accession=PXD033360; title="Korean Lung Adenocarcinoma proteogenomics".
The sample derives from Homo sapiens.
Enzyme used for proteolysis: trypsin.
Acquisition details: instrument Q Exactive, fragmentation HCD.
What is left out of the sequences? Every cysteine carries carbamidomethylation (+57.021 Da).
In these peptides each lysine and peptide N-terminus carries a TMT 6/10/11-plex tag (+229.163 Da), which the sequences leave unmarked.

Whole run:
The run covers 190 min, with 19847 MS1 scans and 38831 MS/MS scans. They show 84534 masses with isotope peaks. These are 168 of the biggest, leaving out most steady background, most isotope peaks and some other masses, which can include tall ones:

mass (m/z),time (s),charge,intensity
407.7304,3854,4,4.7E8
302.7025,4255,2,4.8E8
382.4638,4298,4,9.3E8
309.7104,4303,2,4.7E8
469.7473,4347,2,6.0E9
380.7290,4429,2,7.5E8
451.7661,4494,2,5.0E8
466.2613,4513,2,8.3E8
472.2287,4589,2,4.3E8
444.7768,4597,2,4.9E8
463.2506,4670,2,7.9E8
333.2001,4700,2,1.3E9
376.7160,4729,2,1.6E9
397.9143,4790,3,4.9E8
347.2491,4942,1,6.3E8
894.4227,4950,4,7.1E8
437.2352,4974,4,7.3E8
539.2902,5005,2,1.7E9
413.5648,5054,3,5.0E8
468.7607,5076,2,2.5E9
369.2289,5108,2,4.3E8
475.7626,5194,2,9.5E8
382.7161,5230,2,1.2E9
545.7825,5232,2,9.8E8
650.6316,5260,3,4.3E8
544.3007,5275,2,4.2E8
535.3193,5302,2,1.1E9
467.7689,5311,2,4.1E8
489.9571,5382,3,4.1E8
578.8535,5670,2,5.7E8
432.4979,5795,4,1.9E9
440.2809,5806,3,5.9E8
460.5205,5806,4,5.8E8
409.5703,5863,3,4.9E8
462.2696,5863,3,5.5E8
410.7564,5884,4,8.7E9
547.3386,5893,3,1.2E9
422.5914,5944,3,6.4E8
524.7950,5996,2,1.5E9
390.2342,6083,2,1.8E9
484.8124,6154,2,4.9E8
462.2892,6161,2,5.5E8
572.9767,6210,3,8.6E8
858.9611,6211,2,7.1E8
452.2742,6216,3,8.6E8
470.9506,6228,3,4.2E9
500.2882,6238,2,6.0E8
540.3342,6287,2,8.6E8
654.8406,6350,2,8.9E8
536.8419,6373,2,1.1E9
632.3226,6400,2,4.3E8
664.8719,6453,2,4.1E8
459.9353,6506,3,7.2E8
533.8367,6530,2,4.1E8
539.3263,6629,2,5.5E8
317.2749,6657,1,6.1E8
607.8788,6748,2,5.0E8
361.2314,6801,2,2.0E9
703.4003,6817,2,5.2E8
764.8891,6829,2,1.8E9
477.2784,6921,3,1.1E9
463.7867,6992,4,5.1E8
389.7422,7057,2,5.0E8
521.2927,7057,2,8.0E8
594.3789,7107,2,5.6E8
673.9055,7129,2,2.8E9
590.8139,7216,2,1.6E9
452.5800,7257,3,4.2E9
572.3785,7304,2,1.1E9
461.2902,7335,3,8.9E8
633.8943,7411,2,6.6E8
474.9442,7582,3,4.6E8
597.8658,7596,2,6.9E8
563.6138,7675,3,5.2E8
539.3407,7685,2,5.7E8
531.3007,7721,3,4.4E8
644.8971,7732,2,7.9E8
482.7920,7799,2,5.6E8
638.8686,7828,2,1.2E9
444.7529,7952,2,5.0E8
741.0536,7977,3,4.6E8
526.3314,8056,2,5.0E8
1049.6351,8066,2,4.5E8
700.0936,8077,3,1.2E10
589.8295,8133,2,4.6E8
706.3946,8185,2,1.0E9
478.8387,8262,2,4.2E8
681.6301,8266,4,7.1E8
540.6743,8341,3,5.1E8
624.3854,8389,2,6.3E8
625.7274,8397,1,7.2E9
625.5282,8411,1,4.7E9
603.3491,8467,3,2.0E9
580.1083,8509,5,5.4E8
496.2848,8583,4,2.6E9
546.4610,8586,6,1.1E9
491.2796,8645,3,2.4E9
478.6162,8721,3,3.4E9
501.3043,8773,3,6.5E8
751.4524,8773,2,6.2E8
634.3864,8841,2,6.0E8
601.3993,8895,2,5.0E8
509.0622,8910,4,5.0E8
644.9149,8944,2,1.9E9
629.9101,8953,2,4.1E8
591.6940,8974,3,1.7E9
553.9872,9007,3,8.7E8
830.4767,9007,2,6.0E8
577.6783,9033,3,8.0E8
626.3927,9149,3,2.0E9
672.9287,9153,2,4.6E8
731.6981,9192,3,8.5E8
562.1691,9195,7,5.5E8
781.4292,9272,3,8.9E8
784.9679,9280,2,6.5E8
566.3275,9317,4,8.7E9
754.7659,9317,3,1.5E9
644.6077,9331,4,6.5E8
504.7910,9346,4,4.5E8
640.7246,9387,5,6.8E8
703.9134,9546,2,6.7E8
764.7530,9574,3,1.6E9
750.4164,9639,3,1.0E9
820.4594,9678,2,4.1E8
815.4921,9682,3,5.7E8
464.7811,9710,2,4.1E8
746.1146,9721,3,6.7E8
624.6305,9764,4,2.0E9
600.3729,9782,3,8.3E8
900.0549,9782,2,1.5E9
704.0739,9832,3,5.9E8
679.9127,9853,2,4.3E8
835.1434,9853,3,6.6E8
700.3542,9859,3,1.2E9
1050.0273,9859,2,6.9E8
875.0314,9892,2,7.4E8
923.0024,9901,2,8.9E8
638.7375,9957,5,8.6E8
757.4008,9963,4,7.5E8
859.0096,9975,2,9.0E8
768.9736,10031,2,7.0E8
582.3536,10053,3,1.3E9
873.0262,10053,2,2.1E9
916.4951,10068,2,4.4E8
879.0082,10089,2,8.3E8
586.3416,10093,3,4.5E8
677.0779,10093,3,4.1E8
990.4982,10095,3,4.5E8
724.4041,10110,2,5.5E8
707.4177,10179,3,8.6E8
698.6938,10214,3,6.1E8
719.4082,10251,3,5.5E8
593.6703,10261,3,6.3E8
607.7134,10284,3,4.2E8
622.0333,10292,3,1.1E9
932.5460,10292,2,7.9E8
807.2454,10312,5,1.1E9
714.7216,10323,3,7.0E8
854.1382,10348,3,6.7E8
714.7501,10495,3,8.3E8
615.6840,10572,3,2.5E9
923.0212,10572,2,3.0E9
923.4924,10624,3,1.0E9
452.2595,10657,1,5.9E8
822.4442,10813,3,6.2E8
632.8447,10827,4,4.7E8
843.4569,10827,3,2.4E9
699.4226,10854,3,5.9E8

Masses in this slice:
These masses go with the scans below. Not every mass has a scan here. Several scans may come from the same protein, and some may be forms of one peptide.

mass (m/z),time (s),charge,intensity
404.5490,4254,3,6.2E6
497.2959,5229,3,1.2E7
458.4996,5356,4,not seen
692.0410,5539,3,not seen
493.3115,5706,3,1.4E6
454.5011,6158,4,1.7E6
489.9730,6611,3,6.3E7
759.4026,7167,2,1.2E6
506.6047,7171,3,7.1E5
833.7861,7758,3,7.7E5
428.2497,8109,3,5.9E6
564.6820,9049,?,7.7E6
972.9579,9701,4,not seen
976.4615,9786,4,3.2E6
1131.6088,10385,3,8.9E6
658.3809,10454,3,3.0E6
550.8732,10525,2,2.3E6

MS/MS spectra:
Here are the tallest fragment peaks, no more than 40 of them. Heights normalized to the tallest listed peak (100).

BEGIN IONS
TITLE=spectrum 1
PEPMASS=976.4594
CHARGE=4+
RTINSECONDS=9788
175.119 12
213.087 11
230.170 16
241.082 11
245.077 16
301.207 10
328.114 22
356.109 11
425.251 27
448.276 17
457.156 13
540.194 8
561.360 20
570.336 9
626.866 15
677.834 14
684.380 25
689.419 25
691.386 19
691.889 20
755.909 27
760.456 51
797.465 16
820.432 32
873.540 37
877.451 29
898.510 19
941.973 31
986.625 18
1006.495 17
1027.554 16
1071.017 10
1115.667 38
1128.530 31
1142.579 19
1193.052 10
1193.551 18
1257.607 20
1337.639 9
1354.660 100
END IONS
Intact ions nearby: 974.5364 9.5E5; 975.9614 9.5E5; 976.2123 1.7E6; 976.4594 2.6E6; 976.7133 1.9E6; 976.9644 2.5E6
Marked peaks:
175.119: y1
301.207: b1
448.276: b2
561.360: b3
689.419: b4
760.456: b5
873.540: b6
986.625: b7
1115.667: b8
626.866: b9²⁺
691.386: b10²⁺
755.909: b11²⁺
820.432: b12²⁺
877.451: b13²⁺
941.973: b14²⁺
1006.495: b15²⁺
1071.017: b16²⁺
1128.530: b17²⁺
1193.052: b18²⁺
570.336: y5-CH4SO
684.380: y6-CH4SO
797.465: y7-CH4SO
898.510: y8-CH4SO
1027.554: y9-CH4SO
1142.579: y10-CH4SO
1257.607: y11-CH4SO
1354.660: y12-CH4SO
213.087: int(PD)
245.077: int(ED)
328.114: int(PDD)
457.156: int(PDDE)
230.170: whole tag
691.889: b10²⁺ iso1
1193.551: b18²⁺ iso1
Proposed peptide: AFLQAILEHEEENEEEDEVPDDETLNQM(ox)IAR selected as M+1
Est. probability: 85%
Other candidates: AFLQAILEHEEENEEEDEVP(ox)DDETLNQMIAR selected as M+1, 10%
The site of the modification is ambiguous.

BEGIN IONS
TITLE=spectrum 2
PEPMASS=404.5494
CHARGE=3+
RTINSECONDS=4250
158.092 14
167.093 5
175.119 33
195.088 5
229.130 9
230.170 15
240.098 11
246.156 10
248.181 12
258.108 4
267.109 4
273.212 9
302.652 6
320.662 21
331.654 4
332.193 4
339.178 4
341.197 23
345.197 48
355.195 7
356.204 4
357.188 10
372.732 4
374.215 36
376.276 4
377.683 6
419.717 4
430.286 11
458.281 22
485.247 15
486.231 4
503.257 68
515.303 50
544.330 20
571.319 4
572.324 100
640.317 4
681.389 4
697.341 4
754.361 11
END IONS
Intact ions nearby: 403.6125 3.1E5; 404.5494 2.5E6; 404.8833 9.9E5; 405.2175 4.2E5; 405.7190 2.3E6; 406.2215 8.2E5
Marked peaks:
175.119: y1
246.156: y2
374.215: y3
503.257: y4
640.317: y5
320.662: y5²⁺
697.341: y6
754.361: y7
377.683: y7²⁺
345.197: b1
458.281: b2
515.303: b3
572.324: b4
355.195: b5²⁺
419.717: b6²⁺
158.092: y1-NH3
229.130: y2-NH3
356.204: y3-H2O
357.188: y3-NH3
485.247: y4-H2O
486.231: y4-NH3
430.286: a2
544.330: a4
167.093: int(GH-CO)
195.088: int(GH)
240.098: int(EQ-H2O)
258.108: int(EQ)
267.109: int(HE)
230.170: whole tag
Proposed peptide: DLGGHEQAR
Est. probability: 99%
Other candidates: none

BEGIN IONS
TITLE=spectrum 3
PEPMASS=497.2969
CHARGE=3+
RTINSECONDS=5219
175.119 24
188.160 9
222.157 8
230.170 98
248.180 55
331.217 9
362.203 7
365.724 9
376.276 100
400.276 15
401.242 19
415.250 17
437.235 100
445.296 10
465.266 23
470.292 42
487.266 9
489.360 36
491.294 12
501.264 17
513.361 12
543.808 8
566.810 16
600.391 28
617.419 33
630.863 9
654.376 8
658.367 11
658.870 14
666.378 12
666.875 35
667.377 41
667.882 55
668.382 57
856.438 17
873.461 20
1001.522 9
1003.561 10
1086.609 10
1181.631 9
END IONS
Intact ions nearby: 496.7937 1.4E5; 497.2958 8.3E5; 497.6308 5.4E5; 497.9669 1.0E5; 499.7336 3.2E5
Marked peaks:
376.276: y1
489.360: y2
617.419: y3
1003.561: y7
331.217: b1
873.461: b6
437.235: b6²⁺
1001.522: b7
501.264: b7²⁺
600.391: y3-NH3
470.292: b2-NH3
654.376: b4-NH3
856.438: b6-NH3
491.294: precursor-H2O³⁺
230.170: whole tag
Proposed peptide: TRPSSDQLK
Est. probability: 99%
Other candidates: none

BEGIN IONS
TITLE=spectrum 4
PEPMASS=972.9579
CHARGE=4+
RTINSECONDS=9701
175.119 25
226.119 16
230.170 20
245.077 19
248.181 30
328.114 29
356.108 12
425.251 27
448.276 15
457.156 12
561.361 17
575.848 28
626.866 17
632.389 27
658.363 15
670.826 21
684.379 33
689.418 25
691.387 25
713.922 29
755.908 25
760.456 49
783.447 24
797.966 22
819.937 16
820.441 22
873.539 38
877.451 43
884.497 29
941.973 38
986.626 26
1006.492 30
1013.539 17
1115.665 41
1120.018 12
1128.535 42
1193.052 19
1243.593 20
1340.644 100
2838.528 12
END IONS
Marked peaks:
175.119: y1
448.276: b2
561.361: b3
689.418: b4
760.456: b5
873.539: b6
986.626: b7
1115.665: b8
626.866: b9²⁺
691.387: b10²⁺
755.908: b11²⁺
819.937: b12²⁺
877.451: b13²⁺
941.973: b14²⁺
1006.492: b15²⁺
1128.535: b17²⁺
1193.052: b18²⁺
684.379: y6-CH4SO
783.447: y7-CH4SO
884.497: y8-CH4SO
1013.539: y9-CH4SO
1243.593: y11-CH4SO
1340.644: y12-CH4SO
1120.018: b17-NH3²⁺
245.077: int(DE)
328.114: int(PDD)
457.156: int(PDDE)
230.170: whole tag
820.441: b12²⁺ iso1
Proposed peptide: AFLQAILEHEEQDEEEDEVPDDETVNQM(ox)IAR selected as M+1
Est. probability: 60%
Other candidates: AFLQAILEHEEENEEEDEVPDDETLN(deam)QMIAR selected as M+2, 15%; AFLQAILEHEEENEEEDEVPDDETLNQMIAR selected as M+3, 10%; AFLQAILEHEEENEEEDEVPDDETLNQ(deam)MIAR selected as M+2, 5%

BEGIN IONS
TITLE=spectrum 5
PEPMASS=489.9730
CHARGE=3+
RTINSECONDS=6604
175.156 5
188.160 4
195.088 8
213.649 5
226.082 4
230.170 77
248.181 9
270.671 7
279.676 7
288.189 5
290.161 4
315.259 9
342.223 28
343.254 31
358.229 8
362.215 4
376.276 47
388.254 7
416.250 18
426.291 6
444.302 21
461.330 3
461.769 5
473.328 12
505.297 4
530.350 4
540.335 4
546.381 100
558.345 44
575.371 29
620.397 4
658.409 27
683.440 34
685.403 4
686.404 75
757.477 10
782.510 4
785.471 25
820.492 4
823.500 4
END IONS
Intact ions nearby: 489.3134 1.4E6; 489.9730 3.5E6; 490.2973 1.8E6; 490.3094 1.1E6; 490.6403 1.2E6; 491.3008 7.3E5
Marked peaks:
376.276: y1
546.381: y3
683.440: y4
342.223: y4²⁺
782.510: y5
343.254: b1
444.302: b2
558.345: b3
686.404: b4
785.471: b5
461.769: b6²⁺
426.291: b2-H2O
540.335: b3-H2O
315.259: a1
530.350: a3
658.409: a4
757.477: a5
195.088: int(HG)
230.170: whole tag
Proposed peptide: ITNQVHGLK
Est. probability: 99%
Other candidates: none

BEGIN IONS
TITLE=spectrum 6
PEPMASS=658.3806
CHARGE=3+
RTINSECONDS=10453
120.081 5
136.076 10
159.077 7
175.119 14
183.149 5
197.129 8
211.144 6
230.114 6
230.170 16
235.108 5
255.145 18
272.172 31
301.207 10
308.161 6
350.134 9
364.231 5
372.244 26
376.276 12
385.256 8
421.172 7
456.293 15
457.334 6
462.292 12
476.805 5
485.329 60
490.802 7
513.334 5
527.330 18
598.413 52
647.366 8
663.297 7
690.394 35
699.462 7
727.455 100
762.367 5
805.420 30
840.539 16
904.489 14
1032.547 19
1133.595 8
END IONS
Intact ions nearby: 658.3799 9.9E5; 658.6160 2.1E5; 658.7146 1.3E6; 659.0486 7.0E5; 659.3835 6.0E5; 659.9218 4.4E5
Marked peaks:
175.119: y1
272.172: y2
385.256: y3
456.293: y4
527.330: y5
690.394: y6
805.420: y7
904.489: y8
1032.547: y10
1133.595: y11
301.207: b1
372.244: b2
485.329: b3
598.413: b4
727.455: b5
840.539: b6
255.145: y2-NH3
457.334: a3
699.462: a5
159.077: int(TG)
183.149: int(IP-CO)
211.144: int(IP)
230.114: int(TGA)
235.108: int(YA)
350.134: int(DYA)
421.172: int(DYAA)
136.076: imm Y
230.170: whole tag
Proposed peptide: AALLELTGAVDYAAIPR
Est. probability: 99%
Other candidates: none

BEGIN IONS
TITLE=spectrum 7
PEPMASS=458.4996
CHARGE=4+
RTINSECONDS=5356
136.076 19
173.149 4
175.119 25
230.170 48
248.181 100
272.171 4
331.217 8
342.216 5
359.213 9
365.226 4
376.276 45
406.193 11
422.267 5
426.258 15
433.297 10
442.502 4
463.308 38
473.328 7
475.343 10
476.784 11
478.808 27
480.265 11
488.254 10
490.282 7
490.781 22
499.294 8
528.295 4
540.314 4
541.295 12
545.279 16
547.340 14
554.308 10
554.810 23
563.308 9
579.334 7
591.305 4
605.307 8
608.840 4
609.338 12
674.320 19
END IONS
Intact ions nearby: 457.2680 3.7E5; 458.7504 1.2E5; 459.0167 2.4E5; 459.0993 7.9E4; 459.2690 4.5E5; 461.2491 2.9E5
Marked peaks:
376.276: y1
475.343: y2
579.334: y7²⁺
359.213: b1
488.254: b2
545.279: b3
674.320: b4
406.193: b5²⁺
605.307: b8²⁺
547.340: y7-CH4SO²⁺
331.217: a1
442.502: precursor-CH4SO⁴⁺
230.170: whole tag
Proposed peptide: EEGEHIREM(ox)VK
Est. probability: 99%
Other candidates: none

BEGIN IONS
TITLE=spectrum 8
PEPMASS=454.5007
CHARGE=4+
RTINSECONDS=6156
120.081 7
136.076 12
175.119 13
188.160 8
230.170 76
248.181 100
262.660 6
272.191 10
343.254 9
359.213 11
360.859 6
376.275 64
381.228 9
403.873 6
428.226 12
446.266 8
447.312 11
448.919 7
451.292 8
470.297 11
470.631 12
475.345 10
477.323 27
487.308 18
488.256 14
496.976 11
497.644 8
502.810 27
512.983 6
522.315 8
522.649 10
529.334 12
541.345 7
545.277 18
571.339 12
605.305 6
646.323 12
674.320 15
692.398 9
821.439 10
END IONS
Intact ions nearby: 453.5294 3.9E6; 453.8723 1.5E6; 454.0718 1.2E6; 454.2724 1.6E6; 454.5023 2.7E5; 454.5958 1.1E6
Relative to scan 7, this peptide measures about 16.00 Da lighter. The peaks in common include scan 7's b1, b2, b3, b4, b8²⁺, y1 and y2. Moved by the same mass, divided by the ion's charge: that scan's y7²⁺ to 571.339.
Marked peaks:
376.275: y1
475.345: y2
446.266: y5²⁺
502.810: y6²⁺
571.339: y7²⁺
381.228: y7³⁺
359.213: b1
488.256: b2
545.277: b3
674.320: b4
360.859: b7³⁺
605.305: b8²⁺
403.873: b8³⁺
646.323: a4
230.170: whole tag
Proposed peptide: EEGEHIREMVK
Est. probability: 99%
Other candidates: none

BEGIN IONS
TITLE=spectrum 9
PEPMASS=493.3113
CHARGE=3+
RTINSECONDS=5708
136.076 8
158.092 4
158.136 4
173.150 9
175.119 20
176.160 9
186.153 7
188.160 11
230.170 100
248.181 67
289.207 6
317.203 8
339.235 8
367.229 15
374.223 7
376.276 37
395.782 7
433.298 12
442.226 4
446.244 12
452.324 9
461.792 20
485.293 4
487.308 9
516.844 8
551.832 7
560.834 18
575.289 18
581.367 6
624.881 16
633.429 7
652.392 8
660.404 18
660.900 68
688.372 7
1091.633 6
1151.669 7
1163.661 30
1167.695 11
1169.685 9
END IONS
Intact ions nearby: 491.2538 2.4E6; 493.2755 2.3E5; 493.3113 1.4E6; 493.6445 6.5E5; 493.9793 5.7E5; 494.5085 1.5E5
Marked peaks:
376.276: y1
395.782: y3²⁺
452.324: y4²⁺
516.844: y5²⁺
581.367: y6²⁺
317.203: b1
446.244: b2
575.289: b3
688.372: b4
551.832: b6²⁺
289.207: a1
487.308: precursor-H2O³⁺
230.170: whole tag
Proposed peptide: SEEIGKK
Est. probability: 95%
Other candidates: none

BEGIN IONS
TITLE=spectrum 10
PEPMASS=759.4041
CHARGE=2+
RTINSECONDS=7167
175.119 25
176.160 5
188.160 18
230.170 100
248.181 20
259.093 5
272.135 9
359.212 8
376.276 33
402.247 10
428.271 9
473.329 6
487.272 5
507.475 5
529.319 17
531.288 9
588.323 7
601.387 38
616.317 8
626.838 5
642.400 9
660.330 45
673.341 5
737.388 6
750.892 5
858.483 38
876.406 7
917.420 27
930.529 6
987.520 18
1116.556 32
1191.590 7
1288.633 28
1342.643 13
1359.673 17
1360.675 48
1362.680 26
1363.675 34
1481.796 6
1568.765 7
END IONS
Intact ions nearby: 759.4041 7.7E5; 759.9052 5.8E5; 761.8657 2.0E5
Marked peaks:
175.119: y1
402.247: y3
531.288: y4
660.330: y5
876.406: y7
1191.590: y10
428.271: b2
529.319: b3
642.400: b4
858.483: b6
987.520: b7
1116.556: b8
272.135: y2-NH3
750.892: precursor-NH3²⁺
230.170: whole tag
Proposed peptide: PTTLTDEEINR
Est. probability: 99%
Other candidates: none

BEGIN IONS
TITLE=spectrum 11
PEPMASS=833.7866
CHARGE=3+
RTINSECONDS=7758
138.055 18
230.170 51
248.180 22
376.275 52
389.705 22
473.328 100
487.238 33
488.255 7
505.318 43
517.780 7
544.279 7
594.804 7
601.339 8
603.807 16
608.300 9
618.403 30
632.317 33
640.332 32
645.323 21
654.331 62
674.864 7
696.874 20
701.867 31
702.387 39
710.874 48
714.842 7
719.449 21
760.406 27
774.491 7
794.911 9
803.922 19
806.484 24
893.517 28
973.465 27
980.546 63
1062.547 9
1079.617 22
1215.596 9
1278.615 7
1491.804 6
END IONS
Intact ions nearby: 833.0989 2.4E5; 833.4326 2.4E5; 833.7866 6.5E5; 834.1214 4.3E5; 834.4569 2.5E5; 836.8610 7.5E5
Marked peaks:
376.275: y1
505.318: y2
618.403: y3
719.449: y4
806.484: y5
893.517: y6
980.546: y7
1079.617: y8
389.705: b4²⁺
1062.547: b7
603.807: b9²⁺
654.331: b10²⁺
710.874: b11²⁺
760.406: b12²⁺
803.922: b13²⁺
594.804: b9-H2O²⁺
645.323: b10-H2O²⁺
701.867: b11-H2O²⁺
794.911: b13-H2O²⁺
230.170: whole tag
Proposed peptide: YNRDANVSGTLVSSSTLEK
Est. probability: 99%
Other candidates: none

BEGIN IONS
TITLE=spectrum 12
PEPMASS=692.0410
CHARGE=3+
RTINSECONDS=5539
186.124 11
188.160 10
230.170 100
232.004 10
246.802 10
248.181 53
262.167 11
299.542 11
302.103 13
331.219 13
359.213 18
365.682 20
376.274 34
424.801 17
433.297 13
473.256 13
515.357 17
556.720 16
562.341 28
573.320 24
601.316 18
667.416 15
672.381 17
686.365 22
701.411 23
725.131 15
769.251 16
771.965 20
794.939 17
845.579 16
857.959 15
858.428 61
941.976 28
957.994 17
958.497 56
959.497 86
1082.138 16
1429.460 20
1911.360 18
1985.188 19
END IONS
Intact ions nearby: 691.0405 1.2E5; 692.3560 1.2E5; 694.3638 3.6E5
Marked peaks:
376.274: y1
562.341: y3
672.381: y11²⁺
857.959: y14²⁺
359.213: b1
473.256: b2
601.316: b3
858.428: b6
701.411: y4-NH3
331.219: a1
573.320: a3
230.170: whole tag
Proposed peptide: ENQEGAANVNVRGEK selected as M+1
Est. probability: 98%
Other candidates: none

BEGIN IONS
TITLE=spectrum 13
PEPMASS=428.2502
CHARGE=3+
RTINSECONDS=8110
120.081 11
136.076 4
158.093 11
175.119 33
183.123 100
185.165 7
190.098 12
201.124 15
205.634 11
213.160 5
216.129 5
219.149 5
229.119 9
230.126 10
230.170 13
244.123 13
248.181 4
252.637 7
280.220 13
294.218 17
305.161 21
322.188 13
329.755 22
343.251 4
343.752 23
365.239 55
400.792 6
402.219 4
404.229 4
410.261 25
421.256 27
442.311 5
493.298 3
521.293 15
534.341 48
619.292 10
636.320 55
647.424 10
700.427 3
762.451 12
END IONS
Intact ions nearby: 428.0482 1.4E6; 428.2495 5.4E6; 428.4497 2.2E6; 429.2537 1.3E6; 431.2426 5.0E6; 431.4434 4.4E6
Marked peaks:
175.119: y1
322.188: y2
421.256: y3
534.341: y4
647.424: y5
762.451: y6
521.293: b2
636.320: b3
158.093: y1-NH3
305.161: y2-NH3
404.229: y3-NH3
619.292: b3-NH3
365.239: a1
493.298: a2
185.165: int(LV-CO)
201.124: int(DI-CO)
213.160: int(LV)
229.119: int(DI)
120.081: imm F
136.076: imm Y
230.170: whole tag
Proposed peptide: YQDILVFR
Est. probability: 99%
Other candidates: none

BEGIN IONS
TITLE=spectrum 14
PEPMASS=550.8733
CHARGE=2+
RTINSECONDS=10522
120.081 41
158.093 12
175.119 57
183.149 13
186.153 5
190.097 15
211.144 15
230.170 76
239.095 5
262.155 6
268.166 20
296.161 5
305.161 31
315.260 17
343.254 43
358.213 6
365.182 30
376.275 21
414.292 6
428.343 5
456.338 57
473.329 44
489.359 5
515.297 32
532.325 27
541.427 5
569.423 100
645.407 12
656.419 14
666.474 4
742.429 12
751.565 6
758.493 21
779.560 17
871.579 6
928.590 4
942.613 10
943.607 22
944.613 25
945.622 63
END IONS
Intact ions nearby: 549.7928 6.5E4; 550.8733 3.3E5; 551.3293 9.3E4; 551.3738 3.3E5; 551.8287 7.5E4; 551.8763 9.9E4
Marked peaks:
175.119: y1
532.325: y4
645.407: y5
758.493: y6
343.254: b1
456.338: b2
569.423: b3
666.474: b4
779.560: b5
158.093: y1-NH3
305.161: y2-NH3
515.297: y4-NH3
315.260: a1
428.343: a2
541.427: a3
751.565: a5
183.149: int(LP-CO)
211.144: int(LP)
358.213: int(PLF)
120.081: imm F
230.170: whole tag
Proposed peptide: LLLPLFR
Est. probability: 50%
Other candidates: ILLPLFR, 50%
Mass alone cannot separate the I and L versions.

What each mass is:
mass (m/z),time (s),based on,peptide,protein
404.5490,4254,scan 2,DLGGHEQAR,SAR1A
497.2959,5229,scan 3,TRPSSDQLK,SPART
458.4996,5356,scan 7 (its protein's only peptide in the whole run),EEGEHIREM(ox)VK,NUP88 (rests on one peptide)
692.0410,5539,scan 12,ENQEGAANVNVRGEK selected as M+1,SPART
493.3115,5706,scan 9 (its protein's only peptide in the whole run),SEEIGKK,SMAP2 (rests on one peptide)
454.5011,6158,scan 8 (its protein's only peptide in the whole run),EEGEHIREMVK,NUP88 (rests on one peptide)
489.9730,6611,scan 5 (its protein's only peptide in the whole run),ITNQVHGLK,PSMD7 (rests on one peptide)
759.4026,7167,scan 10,PTTLTDEEINR,MTHFD1
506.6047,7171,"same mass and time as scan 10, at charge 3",PTTLTDEEINR,MTHFD1
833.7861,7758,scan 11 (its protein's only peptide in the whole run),YNRDANVSGTLVSSSTLEK,PAWR (rests on one peptide)
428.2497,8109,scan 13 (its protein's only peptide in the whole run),YQDILVFR,SRM (rests on one peptide)
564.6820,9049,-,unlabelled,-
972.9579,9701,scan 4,AFLQAILEHEEQDEEEDEVPDDETVNQM(ox)IAR selected as M+1 (uncertain),-
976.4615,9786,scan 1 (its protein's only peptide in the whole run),AFLQAILEHEEENEEEDEVPDDETLNQM(ox)IAR selected as M+1 (site uncertain),SMARCA2 (rests on one peptide)
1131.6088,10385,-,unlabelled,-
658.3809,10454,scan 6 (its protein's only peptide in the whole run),AALLELTGAVDYAAIPR,PNMA1 (rests on one peptide)
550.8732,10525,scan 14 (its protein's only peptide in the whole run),LLLPLFR (I or L uncertain),AGBL1 (or a close relative) (rests on one peptide)

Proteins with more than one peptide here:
- Scans 3 and 12: 2 peptides of Spartin (SPART, Q8N0X7). These scans cover residues 354-362 and 637-651 of its 666 residues.